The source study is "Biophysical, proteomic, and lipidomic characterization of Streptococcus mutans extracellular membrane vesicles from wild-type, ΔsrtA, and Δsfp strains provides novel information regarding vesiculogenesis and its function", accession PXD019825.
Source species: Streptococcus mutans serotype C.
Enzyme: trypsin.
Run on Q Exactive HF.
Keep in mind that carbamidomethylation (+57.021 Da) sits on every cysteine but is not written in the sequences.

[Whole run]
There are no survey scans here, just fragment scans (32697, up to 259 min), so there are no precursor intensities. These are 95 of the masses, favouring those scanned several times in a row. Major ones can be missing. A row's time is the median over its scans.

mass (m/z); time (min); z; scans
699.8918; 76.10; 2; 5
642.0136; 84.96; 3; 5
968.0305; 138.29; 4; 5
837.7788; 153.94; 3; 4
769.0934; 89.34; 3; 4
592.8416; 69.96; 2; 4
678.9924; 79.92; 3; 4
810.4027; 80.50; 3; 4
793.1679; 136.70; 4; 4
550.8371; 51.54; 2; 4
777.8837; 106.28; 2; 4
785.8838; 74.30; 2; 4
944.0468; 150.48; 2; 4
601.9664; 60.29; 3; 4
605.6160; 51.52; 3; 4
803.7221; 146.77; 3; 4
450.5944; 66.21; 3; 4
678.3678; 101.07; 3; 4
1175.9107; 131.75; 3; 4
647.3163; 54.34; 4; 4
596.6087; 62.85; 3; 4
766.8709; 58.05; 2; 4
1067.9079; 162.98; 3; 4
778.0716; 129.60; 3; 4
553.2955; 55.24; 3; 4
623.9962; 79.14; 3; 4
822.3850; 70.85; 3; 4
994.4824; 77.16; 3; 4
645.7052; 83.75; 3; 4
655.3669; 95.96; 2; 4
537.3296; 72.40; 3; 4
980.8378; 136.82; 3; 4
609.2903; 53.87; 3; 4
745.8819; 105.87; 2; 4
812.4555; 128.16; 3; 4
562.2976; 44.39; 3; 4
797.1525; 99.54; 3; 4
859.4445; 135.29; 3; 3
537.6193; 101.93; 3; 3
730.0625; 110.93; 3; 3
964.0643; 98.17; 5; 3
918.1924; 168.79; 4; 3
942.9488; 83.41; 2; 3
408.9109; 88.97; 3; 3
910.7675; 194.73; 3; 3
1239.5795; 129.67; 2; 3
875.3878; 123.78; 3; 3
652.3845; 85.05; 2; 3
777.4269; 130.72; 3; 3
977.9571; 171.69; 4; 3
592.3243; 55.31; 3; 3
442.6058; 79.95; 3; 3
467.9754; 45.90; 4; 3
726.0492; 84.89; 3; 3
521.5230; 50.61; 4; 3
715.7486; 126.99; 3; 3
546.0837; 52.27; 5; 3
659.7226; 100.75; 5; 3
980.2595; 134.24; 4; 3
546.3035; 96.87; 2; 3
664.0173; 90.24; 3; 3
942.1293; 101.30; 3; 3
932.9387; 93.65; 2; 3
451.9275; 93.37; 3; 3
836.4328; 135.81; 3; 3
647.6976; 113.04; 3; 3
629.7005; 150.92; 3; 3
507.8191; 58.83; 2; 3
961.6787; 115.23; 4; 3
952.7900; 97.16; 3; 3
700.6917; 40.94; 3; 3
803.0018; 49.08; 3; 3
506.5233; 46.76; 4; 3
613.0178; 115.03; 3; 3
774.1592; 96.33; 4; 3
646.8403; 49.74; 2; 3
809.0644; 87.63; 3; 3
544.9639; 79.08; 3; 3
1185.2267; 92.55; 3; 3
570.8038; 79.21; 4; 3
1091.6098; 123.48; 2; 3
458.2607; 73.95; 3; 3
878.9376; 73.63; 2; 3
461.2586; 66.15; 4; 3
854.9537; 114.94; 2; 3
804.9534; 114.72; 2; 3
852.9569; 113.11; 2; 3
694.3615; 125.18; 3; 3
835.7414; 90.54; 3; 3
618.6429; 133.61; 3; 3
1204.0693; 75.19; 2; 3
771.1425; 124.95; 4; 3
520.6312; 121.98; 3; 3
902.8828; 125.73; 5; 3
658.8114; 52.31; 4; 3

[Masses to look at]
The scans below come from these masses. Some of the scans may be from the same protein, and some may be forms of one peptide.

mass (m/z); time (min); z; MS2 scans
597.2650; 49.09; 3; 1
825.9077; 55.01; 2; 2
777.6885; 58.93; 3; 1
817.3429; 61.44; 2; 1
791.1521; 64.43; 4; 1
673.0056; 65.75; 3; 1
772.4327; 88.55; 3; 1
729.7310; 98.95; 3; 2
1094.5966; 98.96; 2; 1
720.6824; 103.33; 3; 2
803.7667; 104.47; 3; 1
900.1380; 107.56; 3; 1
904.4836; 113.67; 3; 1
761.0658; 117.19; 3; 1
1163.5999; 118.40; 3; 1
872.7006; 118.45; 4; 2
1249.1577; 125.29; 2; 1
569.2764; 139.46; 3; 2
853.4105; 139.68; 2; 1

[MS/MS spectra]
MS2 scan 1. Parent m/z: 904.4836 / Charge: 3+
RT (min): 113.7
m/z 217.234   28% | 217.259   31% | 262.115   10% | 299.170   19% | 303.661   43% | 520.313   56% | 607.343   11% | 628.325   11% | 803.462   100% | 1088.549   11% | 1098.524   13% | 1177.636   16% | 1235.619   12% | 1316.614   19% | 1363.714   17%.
Leading candidate: SKFKPEIEEFIGEFNLPVSPLYK
Chance of being right: 0.90
From: Peptidoglycan branched peptide synthesis protein MurM (murM, Q8DV07)
Matched peaks:
  520.313 y4
  607.343 y5
  803.462 y7
  1177.636 y10
  1363.714 y12
  1088.549 b9
  1235.619 b10
  262.115 int. FN

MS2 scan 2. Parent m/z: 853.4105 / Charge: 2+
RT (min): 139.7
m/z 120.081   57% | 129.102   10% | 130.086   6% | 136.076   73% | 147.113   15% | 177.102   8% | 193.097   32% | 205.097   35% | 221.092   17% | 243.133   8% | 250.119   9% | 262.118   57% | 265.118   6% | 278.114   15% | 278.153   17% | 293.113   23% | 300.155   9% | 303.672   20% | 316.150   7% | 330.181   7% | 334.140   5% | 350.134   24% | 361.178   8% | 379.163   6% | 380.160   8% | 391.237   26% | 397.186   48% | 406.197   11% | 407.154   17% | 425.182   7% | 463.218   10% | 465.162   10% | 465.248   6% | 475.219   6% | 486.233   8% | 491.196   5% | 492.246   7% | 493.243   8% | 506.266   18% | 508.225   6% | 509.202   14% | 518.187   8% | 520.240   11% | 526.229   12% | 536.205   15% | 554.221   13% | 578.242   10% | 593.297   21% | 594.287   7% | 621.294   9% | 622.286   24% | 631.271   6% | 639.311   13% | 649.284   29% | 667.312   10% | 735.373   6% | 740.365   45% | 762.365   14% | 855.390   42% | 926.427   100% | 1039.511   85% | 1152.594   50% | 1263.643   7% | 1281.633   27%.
Leading candidate: FGGYELLADFSDLMK
Chance of being right: 0.99
From: Peptidoglycan branched peptide synthesis protein MurM (murM, Q8DV07)
Matched peaks:
  147.113 y1
  278.153 y2
  391.237 y3
  506.266 y4
  593.297 y5
  740.365 y6
  855.390 y7
  926.427 y8
  1039.511 y9
  1152.594 y10
  1281.633 y11
  205.097 b2
  262.118 b3
  425.182 b4
  554.221 b5
  667.312 b6
  129.102 y1-H2O
  130.086 y1-NH3
  177.102 a2
  397.186 a4
  526.229 a5
  639.311 a6
  193.097 int. GY-CO
  221.092 int. GY
  243.133 int. EL
  265.118 int. YE-CO
  278.114 int. GGY
  293.113 int. YE
  300.155 int. LAD
  316.150 int. SDL
  334.140 int. ADF
  350.134 int. GYE
  406.197 int. YEL
  407.154 int. GGYE
  463.218 int. GYEL
  465.162 int. DFSD
  120.081 Imm-F
  136.076 Imm-Y

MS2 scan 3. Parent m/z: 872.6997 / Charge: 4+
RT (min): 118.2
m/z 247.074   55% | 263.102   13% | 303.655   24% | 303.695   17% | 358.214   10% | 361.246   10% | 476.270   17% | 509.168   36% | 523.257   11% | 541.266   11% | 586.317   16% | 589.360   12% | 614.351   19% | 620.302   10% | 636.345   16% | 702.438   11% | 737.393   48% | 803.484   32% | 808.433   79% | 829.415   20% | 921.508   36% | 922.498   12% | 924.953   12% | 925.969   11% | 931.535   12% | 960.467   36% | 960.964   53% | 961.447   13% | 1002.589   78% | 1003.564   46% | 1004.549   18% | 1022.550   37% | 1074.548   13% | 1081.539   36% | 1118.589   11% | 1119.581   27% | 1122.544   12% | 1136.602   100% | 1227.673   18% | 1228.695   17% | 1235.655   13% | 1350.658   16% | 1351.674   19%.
Leading candidate: FDPFILLNHHQIDEEAINNPQAQTIIDTLK
Chance of being right: 0.90
From: Peptidoglycan branched peptide synthesis protein MurM (murM, Q8DV07)
Matched peaks:
  361.246 y3
  476.270 y4
  589.360 y5
  702.438 y6
  803.484 y7
  931.535 y8
  1002.589 y9
  1227.673 y11
  614.351 y11++
  263.102 b2
  620.302 b5
  924.953 b15++
  960.467 b16++
  829.415 b21+++
  1118.589 y20-H2O++
  1122.544 b19-NH3++
  358.214 int. PFI
  960.964 b16++ iso1

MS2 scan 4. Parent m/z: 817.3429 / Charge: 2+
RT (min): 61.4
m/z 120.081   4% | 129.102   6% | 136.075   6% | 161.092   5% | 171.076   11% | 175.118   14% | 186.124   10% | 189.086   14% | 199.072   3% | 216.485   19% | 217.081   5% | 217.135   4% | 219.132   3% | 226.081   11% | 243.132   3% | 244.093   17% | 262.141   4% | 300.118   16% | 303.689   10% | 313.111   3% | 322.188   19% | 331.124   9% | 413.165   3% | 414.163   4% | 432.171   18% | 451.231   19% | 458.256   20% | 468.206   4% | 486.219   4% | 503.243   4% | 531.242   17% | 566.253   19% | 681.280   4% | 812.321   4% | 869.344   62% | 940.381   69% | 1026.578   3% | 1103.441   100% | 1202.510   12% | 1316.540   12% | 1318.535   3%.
Leading candidate: TSENVYAGMDDEFR
Chance of being right: 0.99
From: Peptidoglycan branched peptide synthesis protein MurM (murM, Q8DV07)
Matched peaks:
  175.118 y1
  322.188 y2
  451.231 y3
  566.253 y4
  681.280 y5
  812.321 y6
  869.344 y7
  940.381 y8
  1103.441 y9
  1202.510 y10
  189.086 b2
  432.171 b4
  531.242 b5
  171.076 b2-H2O
  300.118 b3-H2O
  414.163 b4-H2O
  161.092 a2
  503.243 a5
  199.072 int. SE-H2O
  217.081 int. SE
  226.081 int. EN-H2O
  244.093 int. EN
  313.111 int. SEN-H2O
  331.124 int. SEN
  120.081 Imm-F
  136.075 Imm-Y

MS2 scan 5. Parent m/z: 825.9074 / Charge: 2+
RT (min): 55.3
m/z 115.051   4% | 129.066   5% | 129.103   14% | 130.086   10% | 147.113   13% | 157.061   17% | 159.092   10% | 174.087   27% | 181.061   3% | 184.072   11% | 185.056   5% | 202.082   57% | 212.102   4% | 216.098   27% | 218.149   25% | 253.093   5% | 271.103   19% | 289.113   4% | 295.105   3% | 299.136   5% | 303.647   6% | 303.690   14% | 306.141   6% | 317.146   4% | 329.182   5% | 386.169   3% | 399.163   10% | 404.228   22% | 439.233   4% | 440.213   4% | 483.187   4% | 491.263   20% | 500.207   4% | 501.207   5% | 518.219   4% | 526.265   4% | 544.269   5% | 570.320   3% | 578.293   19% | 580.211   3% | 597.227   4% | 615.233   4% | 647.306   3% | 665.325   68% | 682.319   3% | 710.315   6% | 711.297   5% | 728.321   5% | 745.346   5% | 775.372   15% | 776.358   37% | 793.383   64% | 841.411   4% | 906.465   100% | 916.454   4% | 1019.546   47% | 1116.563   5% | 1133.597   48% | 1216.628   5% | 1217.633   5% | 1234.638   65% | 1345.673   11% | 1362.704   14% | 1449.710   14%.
Leading candidate: NSSQTNLLQSSSWAK
Chance of being right: 0.99
From: Peptidoglycan branched peptide synthesis protein MurM (murM, Q8DV07)
Matched peaks:
  147.113 y1
  218.149 y2
  404.228 y3
  491.263 y4
  578.293 y5
  665.325 y6
  793.383 y7
  906.465 y8
  1019.546 y9
  1133.597 y10
  1234.638 y11
  1362.704 y12
  202.082 b2
  289.113 b3
  518.219 b5
  745.346 b7
  129.103 y1-H2O
  130.086 y1-NH3
  647.306 y6-H2O
  775.372 y7-H2O
  776.358 y7-NH3
  1116.563 y10-NH3
  1216.628 y11-H2O
  1345.673 y12-NH3
  184.072 b2-H2O
  185.056 b2-NH3
  271.103 b3-H2O
  399.163 b4-H2O
  500.207 b5-H2O
  615.233 b6-NH3
  728.321 b7-NH3
  841.411 b8-NH3
  174.087 a2
  216.098 int. SQ
  299.136 int. SQT-H2O
  317.146 int. SQT
  329.182 int. TNL
  159.092 Imm-W
  1217.633 y11-H2O iso1

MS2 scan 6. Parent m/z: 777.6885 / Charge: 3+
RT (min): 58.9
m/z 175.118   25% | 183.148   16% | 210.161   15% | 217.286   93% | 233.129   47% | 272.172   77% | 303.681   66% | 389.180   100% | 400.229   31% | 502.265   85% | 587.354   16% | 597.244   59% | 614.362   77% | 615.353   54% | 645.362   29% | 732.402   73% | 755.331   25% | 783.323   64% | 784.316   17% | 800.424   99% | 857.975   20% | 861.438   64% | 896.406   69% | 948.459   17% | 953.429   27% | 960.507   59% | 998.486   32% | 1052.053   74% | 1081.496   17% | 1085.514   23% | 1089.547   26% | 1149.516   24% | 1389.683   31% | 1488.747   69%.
Leading candidate: HLGCEWLGQTSDM[+15.9949]GETIQPR
Chance of being right: 0.99
From: Peptidoglycan branched peptide synthesis protein MurM (murM, Q8DV07)
Matched peaks:
  175.118 y1
  272.172 y2
  400.229 y3
  614.362 y5
  800.424 y7
  1149.516 y10
  597.244 b5
  783.323 b6
  896.406 b7
  953.429 b8
  1081.496 b9
  998.486 y9-CH4SO
  1085.514 y10-CH4SO
  755.331 a6

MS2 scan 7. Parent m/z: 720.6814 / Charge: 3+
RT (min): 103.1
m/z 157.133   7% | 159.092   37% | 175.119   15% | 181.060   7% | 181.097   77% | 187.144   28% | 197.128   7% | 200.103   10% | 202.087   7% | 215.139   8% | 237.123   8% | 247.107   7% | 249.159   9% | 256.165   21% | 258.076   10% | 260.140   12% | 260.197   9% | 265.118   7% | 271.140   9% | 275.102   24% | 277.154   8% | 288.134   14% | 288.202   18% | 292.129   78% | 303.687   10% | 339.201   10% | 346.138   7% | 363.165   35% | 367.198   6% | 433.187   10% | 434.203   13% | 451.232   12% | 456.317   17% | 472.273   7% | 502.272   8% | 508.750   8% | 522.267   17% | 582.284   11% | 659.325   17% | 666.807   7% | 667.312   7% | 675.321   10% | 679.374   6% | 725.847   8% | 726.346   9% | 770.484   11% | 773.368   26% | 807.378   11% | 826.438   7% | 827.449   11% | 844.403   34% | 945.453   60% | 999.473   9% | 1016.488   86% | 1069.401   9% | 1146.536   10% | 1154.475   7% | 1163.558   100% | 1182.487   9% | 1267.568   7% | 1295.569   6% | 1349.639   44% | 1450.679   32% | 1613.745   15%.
Leading candidate: YQAAIYTWFATANHAFER
Chance of being right: 0.99
From: Peptidoglycan branched peptide synthesis protein MurM (murM, Q8DV07)
Matched peaks:
  175.119 y1
  451.232 y3
  522.267 y4
  659.325 y5
  773.368 y6
  844.403 y7
  945.453 y8
  1016.488 y9
  508.750 y9++
  1163.558 y10
  582.284 y10++
  1349.639 y11
  675.321 y11++
  1450.679 y12
  725.847 y12++
  1613.745 y13
  807.378 y13++
  292.129 b2
  363.165 b3
  434.203 b4
  999.473 y9-NH3
  1146.536 y10-NH3
  666.807 y11-NH3++
  275.102 b2-NH3
  346.138 b3-NH3
  200.103 int. QA
  237.123 int. YT-CO
  247.107 int. YT-H2O
  249.159 int. IY-CO
  256.165 int. AAI
  260.140 int. TW-CO
  265.118 int. YT
  271.140 int. QAA
  277.154 int. IY
  288.134 int. TW
  159.092 Imm-W
  667.312 y11-NH3++ iso1
  726.346 y12++ iso1

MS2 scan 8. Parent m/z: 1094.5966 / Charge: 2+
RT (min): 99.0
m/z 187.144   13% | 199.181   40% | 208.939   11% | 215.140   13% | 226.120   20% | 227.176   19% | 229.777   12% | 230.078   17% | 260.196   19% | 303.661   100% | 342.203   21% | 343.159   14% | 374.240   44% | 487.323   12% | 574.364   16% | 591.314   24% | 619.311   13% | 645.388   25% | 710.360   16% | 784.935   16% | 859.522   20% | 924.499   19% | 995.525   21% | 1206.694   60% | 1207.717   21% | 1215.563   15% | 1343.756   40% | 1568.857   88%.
Leading candidate: LLDNYPQHSFITLASLNLK picked at isotope +1
Chance of being right: 0.99
From: Peptidoglycan branched peptide synthesis protein MurM (murM, Q8DV07)
Matched peaks:
  260.196 y2
  374.240 y3
  487.323 y4
  574.364 y5
  645.388 y6
  859.522 y8
  1206.694 y11
  1343.756 y12
  1568.857 y14
  784.935 y14++
  227.176 b2
  342.203 b3
  619.311 b5
  1215.563 b10
  199.181 a2
  591.314 a5
  187.144 int. IT-CO
  215.140 int. IT
  226.120 int. PQ
  230.078 int. DN
  343.159 int. LDN
  710.360 int. PQHSFI

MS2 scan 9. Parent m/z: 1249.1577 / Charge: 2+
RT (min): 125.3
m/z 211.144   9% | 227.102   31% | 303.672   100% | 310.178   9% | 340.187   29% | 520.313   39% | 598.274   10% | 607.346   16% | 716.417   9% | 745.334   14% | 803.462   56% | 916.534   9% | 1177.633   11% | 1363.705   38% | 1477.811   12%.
Leading candidate: FKPEIEEFIGEFNLPVSPLYK picked at isotope +1
Chance of being right: 0.90
From: Peptidoglycan branched peptide synthesis protein MurM (murM, Q8DV07)
Matched peaks:
  310.178 y2
  520.313 y4
  607.346 y5
  803.462 y7
  916.534 y8
  1363.705 y12
  211.144 int. LP
  227.102 int. PE
  340.187 int. PEI
  598.274 int. PEIEE
  745.334 int. PEIEEF

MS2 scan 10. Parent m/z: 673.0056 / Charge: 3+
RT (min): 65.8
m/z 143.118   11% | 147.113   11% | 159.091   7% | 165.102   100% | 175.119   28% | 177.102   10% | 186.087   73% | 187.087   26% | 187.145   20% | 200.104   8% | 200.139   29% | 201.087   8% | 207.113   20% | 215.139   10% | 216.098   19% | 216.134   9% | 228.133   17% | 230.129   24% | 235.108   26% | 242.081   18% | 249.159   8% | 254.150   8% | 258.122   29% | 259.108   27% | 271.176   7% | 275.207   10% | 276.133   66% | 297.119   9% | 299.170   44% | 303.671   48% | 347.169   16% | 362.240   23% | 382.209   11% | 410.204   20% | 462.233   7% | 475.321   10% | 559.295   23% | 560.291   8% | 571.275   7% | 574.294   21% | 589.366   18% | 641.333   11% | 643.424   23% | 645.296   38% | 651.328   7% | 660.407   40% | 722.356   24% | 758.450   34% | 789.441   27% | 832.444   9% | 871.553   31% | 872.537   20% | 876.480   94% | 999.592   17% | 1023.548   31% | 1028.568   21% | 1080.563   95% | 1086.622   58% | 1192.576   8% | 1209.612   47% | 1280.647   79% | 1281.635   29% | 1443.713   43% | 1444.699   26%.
Leading candidate: FQANIYAEGFSEANLSKK
Chance of being right: 0.99
From: Peptidoglycan branched peptide synthesis protein MurM (murM, Q8DV07)
Matched peaks:
  147.113 y1
  275.207 y2
  362.240 y3
  475.321 y4
  589.366 y5
  660.407 y6
  789.441 y7
  876.480 y8
  1023.548 y9
  1080.563 y10
  1209.612 y11
  1280.647 y12
  1443.713 y13
  722.356 y13++
  276.133 b2
  347.169 b3
  574.294 b5
  1192.576 y11-NH3
  258.122 b2-H2O
  259.108 b2-NH3
  186.087 int. AN
  200.104 int. QA
  200.139 int. NI-CO
  201.087 int. AE
  207.113 int. YA-CO
  216.134 int. SK
  228.133 int. NI
  235.108 int. YA
  299.170 int. ANI
  462.233 int. ANIY

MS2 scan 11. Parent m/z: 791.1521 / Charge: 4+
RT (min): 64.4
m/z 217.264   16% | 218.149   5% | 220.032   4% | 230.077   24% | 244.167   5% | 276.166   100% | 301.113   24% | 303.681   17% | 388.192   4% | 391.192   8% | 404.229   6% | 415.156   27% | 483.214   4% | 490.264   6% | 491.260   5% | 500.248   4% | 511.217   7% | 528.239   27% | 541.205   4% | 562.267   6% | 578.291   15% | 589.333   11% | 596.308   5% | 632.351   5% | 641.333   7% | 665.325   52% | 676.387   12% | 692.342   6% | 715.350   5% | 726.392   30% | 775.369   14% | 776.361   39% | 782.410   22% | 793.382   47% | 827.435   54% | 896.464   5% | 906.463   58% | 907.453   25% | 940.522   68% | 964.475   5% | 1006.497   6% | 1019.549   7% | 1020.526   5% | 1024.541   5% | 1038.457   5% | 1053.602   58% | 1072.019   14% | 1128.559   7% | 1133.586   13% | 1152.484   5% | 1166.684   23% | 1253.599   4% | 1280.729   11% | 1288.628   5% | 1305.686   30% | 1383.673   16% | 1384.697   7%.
Against scan 5, the neutral mass is about 1510.78 Da heavier. Recurring here: that scan's y3, y4, y5, y6, y7, y8, y9 and y10.
Leading candidate: IGISKEEHDNFIKNSSQTNLLQSSSWAK
Chance of being right: 0.90
From: Peptidoglycan branched peptide synthesis protein MurM (murM, Q8DV07)
Matched peaks:
  218.149 y2
  404.229 y3
  491.260 y4
  578.291 y5
  665.325 y6
  793.382 y7
  906.463 y8
  1019.549 y9
  1133.586 y10
  562.267 b10++
  1383.673 b12
  692.342 b12++
  964.475 b17++
  1072.019 b19++
  1128.559 b20++
  775.369 y7-H2O
  776.361 y7-NH3
  388.192 y7-H2O++
  1006.497 b18-NH3++
Probable co-eluting peptide: NDANLLLTHVVDTR/2 at m/z 790.92, with b2 230.077, y2 276.166, b3 301.113, y3 391.192, b4 415.156, b5 528.239, y7 827.435, y8 940.522, y9 1053.602, y10 1166.684, y11 1280.729

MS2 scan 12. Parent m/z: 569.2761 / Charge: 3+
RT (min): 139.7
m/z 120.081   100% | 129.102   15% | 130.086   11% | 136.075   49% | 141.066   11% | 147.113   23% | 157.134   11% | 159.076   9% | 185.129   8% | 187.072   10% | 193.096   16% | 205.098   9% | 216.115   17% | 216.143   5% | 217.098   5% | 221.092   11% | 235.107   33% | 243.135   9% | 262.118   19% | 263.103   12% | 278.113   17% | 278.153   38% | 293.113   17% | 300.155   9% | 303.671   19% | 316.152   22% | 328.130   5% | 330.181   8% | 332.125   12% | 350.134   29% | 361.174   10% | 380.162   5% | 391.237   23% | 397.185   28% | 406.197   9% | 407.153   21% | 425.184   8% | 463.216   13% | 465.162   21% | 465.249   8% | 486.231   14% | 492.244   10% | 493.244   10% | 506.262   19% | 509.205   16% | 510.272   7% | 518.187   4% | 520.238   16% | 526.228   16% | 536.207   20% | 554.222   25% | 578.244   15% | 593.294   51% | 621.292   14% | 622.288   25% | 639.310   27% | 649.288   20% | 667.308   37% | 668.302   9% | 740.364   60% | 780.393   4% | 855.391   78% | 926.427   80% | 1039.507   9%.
Same neutral mass as scan 2, in a different charge state and at about the same time. Shared peaks include scan 2's y2, y3, y4, y5, y6, y7, y8 and y9.
Leading candidate: FGGYELLADFSDLMK
Chance of being right: 0.99
From: Peptidoglycan branched peptide synthesis protein MurM (murM, Q8DV07)
Matched peaks:
  147.113 y1
  278.153 y2
  391.237 y3
  506.262 y4
  593.294 y5
  740.364 y6
  855.391 y7
  926.427 y8
  1039.507 y9
  205.098 b2
  262.118 b3
  425.184 b4
  554.222 b5
  667.308 b6
  780.393 b7
  129.102 y1-H2O
  130.086 y1-NH3
  397.185 a4
  526.228 a5
  639.310 a6
  157.134 int. LA-CO
  159.076 int. AD-CO
  185.129 int. LA
  187.072 int. AD
  193.096 int. GY-CO
  217.098 int. FS-H2O
  221.092 int. GY
  235.107 int. FS
  243.135 int. EL
  263.103 int. DF
  278.113 int. GGY
  293.113 int. YE
  300.155 int. LAD
  316.152 int. SDL
  332.125 int. GYE-H2O
  350.134 int. GYE
  406.197 int. YEL
  407.153 int. GGYE
  463.216 int. GYEL
  465.162 int. DFSD
  120.081 Imm-F
  136.075 Imm-Y

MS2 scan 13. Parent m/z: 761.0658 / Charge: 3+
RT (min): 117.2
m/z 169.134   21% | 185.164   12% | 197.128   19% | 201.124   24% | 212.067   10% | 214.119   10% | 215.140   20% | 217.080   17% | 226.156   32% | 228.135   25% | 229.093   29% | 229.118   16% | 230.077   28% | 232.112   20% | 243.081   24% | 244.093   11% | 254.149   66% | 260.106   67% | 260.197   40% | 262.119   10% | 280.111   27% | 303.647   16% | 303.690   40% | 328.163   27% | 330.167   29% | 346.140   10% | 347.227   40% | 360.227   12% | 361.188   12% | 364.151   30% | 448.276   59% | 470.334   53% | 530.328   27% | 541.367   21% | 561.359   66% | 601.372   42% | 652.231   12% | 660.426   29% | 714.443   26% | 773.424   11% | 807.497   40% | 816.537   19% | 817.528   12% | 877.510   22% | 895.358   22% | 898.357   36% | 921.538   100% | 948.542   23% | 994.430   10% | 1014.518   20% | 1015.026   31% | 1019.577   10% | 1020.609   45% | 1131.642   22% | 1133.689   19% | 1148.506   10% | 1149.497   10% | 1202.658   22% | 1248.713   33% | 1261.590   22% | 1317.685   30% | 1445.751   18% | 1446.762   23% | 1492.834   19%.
Leading candidate: GPVMNYQDKDLVNFVLTSLK
Chance of being right: 0.99
From: Peptidoglycan branched peptide synthesis protein MurM (murM, Q8DV07)
Matched peaks:
  260.197 y2
  347.227 y3
  448.276 y4
  561.359 y5
  660.426 y6
  807.497 y7
  921.538 y8
  1020.609 y9
  1133.689 y10
  1248.713 y11
  1014.518 y17++
  254.149 b3
  1148.506 b10
  1261.590 b11
  226.156 a3
  360.227 int. FVL
  361.188 int. VNF
  1015.026 y17++ iso1

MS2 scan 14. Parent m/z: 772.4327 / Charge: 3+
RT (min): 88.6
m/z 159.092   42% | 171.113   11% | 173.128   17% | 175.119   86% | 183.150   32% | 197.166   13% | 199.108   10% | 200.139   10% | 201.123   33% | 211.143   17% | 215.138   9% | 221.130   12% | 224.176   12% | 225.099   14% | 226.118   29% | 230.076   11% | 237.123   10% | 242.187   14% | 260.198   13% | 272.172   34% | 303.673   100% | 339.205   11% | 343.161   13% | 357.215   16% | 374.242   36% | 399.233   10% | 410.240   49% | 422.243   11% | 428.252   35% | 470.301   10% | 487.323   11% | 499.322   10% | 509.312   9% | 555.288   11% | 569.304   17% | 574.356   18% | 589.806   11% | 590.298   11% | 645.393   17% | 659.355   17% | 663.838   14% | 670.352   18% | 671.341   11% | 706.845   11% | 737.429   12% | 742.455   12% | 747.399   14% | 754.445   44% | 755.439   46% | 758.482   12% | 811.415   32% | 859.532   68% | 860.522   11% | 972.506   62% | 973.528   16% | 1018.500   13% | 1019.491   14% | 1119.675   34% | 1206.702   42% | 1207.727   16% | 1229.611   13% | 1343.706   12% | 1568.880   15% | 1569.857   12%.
Leading candidate: KLLDNYPQHSFITLASLNLK
Chance of being right: 0.99
From: Peptidoglycan branched peptide synthesis protein MurM (murM, Q8DV07)
Matched peaks:
  260.198 y2
  374.242 y3
  487.323 y4
  574.356 y5
  645.393 y6
  758.482 y7
  859.532 y8
  1119.675 y10
  1206.702 y11
  1568.880 y14
  242.187 b2
  470.301 b4
  747.399 b6
  972.506 b8
  555.288 b9++
  357.215 y3-NH3
  224.176 b2-H2O
  589.806 b10-H2O++
  590.298 b10-NH3++
  663.838 b11-NH3++
  343.161 int. LDN
  428.252 int. SLNL

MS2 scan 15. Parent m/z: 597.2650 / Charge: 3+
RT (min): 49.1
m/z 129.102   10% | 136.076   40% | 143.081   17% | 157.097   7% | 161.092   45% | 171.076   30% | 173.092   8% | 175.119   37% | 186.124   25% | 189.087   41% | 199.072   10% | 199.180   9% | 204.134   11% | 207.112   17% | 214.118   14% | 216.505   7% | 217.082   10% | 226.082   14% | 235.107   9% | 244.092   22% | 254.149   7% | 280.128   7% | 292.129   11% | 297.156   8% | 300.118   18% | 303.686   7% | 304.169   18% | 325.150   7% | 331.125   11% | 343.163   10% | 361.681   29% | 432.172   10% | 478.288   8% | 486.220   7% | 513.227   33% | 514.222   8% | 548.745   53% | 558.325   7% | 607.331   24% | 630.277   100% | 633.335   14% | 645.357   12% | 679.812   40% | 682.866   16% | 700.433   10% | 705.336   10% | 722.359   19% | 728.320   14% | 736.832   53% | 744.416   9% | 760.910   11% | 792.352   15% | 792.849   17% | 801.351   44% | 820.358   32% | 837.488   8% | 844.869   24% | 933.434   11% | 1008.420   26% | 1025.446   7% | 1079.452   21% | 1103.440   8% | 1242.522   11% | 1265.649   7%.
Against scan 4, the neutral mass is about 156.10 Da heavier. The peaks in common include scan 4's b2, b4 and y1. Shifted by that mass: that scan's y2 to 478.288 (y3 here), y3 to 607.331 (y4 here), y4 to 722.359 (y5 here), y7 to 1025.446 (y8 here).
Leading candidate: TSENVYAGMDDEFRR
Chance of being right: 0.99
From: Peptidoglycan branched peptide synthesis protein MurM (murM, Q8DV07)
Matched peaks:
  175.119 y1
  478.288 y3
  607.331 y4
  304.169 y4++
  722.359 y5
  361.681 y5++
  1025.446 y8
  513.227 y8++
  548.745 y9++
  630.277 y10++
  679.812 y11++
  736.832 y12++
  801.351 y13++
  844.869 y14++
  189.087 b2
  432.172 b4
  705.336 y5-NH3
  820.358 y6-NH3
  1008.420 y8-NH3
  1079.452 y9-NH3
  1242.522 y10-NH3
  728.320 y12-NH3++
  792.352 y13-H2O++
  171.076 b2-H2O
  300.118 b3-H2O
  161.092 a2
  186.124 int. NV-CO
  199.072 int. SE-H2O
  207.112 int. YA-CO
  214.118 int. NV
  217.082 int. SE
  226.082 int. EN-H2O
  235.107 int. YA
  244.092 int. EN
  292.129 int. YAG
  325.150 int. ENV-H2O
  331.125 int. SEN
  343.163 int. ENV
  136.076 Imm-Y
  792.849 y13-H2O++ iso1

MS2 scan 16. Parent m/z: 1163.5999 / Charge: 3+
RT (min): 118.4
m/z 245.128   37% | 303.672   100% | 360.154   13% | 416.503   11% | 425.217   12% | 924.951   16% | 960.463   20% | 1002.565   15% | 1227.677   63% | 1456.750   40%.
Leading candidate: FDPFILLNHHQIDEEAINNPQAQTIIDTLK picked at isotope +1
Chance of being right: 0.30
Could also be: FDPFILLNHHQIDEEAINN[+0.9840]PQAQTIIDTLK [0.15]; FDPFILLNHHQIDEEAIN[+0.9840]NPQAQTIIDTLK [0.15]
From: Peptidoglycan branched peptide synthesis protein MurM (murM, Q8DV07), if the peptide is right
Matched peaks, assuming the first:
  1002.565 y9
  1227.677 y11
  360.154 b3
  924.951 b15++
  960.463 b16++

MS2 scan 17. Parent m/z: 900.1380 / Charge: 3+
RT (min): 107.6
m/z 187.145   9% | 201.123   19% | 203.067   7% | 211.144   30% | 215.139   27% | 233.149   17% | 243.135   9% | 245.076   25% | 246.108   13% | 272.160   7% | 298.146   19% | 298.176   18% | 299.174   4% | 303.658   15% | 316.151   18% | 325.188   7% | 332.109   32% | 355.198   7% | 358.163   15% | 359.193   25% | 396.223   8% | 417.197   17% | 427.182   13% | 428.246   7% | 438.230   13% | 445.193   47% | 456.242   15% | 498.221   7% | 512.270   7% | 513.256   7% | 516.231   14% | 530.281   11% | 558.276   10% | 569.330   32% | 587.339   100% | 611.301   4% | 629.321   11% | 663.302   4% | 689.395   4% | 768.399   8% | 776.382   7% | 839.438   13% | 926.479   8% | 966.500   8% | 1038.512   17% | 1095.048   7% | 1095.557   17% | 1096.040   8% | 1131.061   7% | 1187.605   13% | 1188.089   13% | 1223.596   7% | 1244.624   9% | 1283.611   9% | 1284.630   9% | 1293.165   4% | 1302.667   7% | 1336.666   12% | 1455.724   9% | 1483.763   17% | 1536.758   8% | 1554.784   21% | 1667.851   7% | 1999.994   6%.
Leading candidate: LSDEIAFLQEHLSQGKDTVPLSGTL
Chance of being right: 0.99
From: Peptidoglycan branched peptide synthesis protein MurM (murM, Q8DV07)
Matched peaks:
  233.149 y2
  587.339 y6
  1302.667 y13
  1293.165 y24++
  201.123 b2
  316.151 b3
  445.193 b4
  558.276 b5
  629.321 b6
  776.382 b7
  1283.611 b11
  1483.763 b13
  215.139 y2-H2O
  272.160 y3-H2O
  359.193 y4-H2O
  569.330 y6-H2O
  768.399 y15-NH3++
  1284.630 y24-NH3++
  427.182 b4-H2O
  611.301 b6-H2O
  1096.040 b20-H2O++
  417.197 a4
  530.281 a5
  203.067 int. SD
  211.144 int. PL
  243.135 int. EI
  245.076 int. DE
  246.108 int. SGT
  298.176 int. TVP
  332.109 int. SDE
  355.198 int. PLSG
  358.163 int. DEI
  456.242 int. PLSGT

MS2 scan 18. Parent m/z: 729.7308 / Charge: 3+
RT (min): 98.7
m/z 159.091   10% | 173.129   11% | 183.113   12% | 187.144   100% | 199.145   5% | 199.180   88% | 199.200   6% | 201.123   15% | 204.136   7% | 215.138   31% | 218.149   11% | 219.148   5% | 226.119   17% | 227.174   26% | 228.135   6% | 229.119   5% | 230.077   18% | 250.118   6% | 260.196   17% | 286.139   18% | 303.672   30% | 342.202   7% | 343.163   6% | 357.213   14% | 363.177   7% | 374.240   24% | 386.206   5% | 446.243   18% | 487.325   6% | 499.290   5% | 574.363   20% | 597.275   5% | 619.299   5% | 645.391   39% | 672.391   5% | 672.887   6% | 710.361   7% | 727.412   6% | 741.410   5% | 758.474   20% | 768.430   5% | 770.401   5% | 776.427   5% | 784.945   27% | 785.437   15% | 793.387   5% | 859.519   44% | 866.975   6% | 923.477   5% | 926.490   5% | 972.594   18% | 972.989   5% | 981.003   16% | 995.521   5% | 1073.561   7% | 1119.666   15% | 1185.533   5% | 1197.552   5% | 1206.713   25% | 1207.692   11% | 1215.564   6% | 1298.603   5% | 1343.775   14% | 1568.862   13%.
Relative to scan 14, the neutral mass is about 128.11 Da lighter. The peaks in common include that scan's y4, y5, y6, y7, y8, y10, y11 and y14. Shifted by that mass: that scan's b4 to 342.202 (b3 here), b6 to 619.299 (b5 here).
Leading candidate: LLDNYPQHSFITLASLNLK
Chance of being right: 0.99
From: Peptidoglycan branched peptide synthesis protein MurM (murM, Q8DV07)
Matched peaks:
  260.196 y2
  374.240 y3
  487.325 y4
  574.363 y5
  645.391 y6
  758.474 y7
  859.519 y8
  972.594 y9
  1119.666 y10
  1206.713 y11
  1343.775 y12
  672.391 y12++
  1568.862 y14
  784.945 y14++
  981.003 y17++
  227.174 b2
  342.202 b3
  619.299 b5
  1215.564 b10
  357.213 y3-NH3
  727.412 y13-H2O++
  776.427 y14-NH3++
  1197.552 b10-H2O
  199.180 a2
  173.129 int. SL-CO
  183.113 int. SL-H2O
  187.144 int. IT-CO
  201.123 int. SL
  215.138 int. IT
  226.119 int. PQ
  228.135 int. LN
  229.119 int. LD
  230.077 int. DN
  343.163 int. LDN
  363.177 int. PQH
  597.275 int. PQHSF
  710.361 int. PQHSFI
  672.887 y12++ iso1

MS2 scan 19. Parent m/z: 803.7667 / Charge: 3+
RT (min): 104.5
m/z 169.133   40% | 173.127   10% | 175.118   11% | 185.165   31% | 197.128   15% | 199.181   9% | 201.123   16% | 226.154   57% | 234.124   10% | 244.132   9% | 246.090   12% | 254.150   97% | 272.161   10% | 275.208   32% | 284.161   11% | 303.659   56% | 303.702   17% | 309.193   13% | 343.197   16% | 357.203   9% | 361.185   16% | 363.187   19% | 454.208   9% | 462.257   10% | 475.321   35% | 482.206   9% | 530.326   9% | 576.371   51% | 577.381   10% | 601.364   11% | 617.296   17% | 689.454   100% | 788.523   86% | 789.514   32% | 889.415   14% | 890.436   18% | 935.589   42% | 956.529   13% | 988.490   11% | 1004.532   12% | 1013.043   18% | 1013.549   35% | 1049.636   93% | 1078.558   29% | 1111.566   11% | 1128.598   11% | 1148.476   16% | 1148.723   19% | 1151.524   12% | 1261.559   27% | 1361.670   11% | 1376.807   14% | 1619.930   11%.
Compared with scan 13, this peptide measures about 128.10 Da heavier. The peaks in common include scan 13's b3. Shifted by that mass: scan 13's y3 to 475.321 (y4 here), y4 to 576.371 (y5 here), y5 to 689.454 (y6 here), y6 to 788.523 (y7 here), y7 to 935.589 (y8 here).
Leading candidate: GPVMNYQDKDLVNFVLTSLKK
Chance of being right: 0.99
From: Peptidoglycan branched peptide synthesis protein MurM (murM, Q8DV07)
Matched peaks:
  275.208 y2
  475.321 y4
  576.371 y5
  689.454 y6
  788.523 y7
  935.589 y8
  1049.636 y9
  1376.807 y12
  1619.930 y14
  1013.043 y17++
  254.150 b3
  1004.532 y17-NH3++
  482.206 b5-NH3
  226.154 a3
  169.133 int. PV-CO
  173.127 int. SL-CO
  197.128 int. PV
  201.123 int. SL
  246.090 int. MN
  361.185 int. VNF
  1013.549 y17++ iso1

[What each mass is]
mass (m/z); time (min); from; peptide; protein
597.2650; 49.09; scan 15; TSENVYAGMDDEFRR; murM
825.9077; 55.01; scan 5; NSSQTNLLQSSSWAK; murM
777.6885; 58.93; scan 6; HLGCEWLGQTSDM[+15.9949]GETIQPR; murM
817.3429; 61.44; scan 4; TSENVYAGMDDEFR; murM
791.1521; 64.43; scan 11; IGISKEEHDNFIKNSSQTNLLQSSSWAK; murM
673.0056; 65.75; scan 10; FQANIYAEGFSEANLSKK; murM
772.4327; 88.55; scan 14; KLLDNYPQHSFITLASLNLK; murM
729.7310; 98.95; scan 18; LLDNYPQHSFITLASLNLK; murM
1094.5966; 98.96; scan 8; LLDNYPQHSFITLASLNLK picked at isotope +1; murM
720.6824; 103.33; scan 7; YQAAIYTWFATANHAFER; murM
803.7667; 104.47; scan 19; GPVMNYQDKDLVNFVLTSLKK; murM
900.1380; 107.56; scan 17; LSDEIAFLQEHLSQGKDTVPLSGTL; murM
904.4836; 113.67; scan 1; SKFKPEIEEFIGEFNLPVSPLYK; murM
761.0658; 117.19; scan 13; GPVMNYQDKDLVNFVLTSLK; murM
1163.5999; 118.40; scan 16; FDPFILLNHHQIDEEAINNPQAQTIIDTLK picked at isotope +1 (only a guess); murM, if the peptide is right
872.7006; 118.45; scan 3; FDPFILLNHHQIDEEAINNPQAQTIIDTLK; murM
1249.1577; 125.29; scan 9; FKPEIEEFIGEFNLPVSPLYK picked at isotope +1; murM
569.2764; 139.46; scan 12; FGGYELLADFSDLMK; murM
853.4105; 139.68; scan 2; FGGYELLADFSDLMK; murM

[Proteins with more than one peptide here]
- Scans 1, 2, 3, 4, 5, 6, 7, 8, 9, 10, 11, 12, 13, 14, 15, 17, 18 and 19: 16 peptides of Peptidoglycan branched peptide synthesis protein MurM (murM, Q8DV07). These scans cover residues 6-33, 74-94, 106-173, 190-204, 222-241, 280-304, 311-343 and 366-388 of its 404 residues. Scan 16 may belong here too.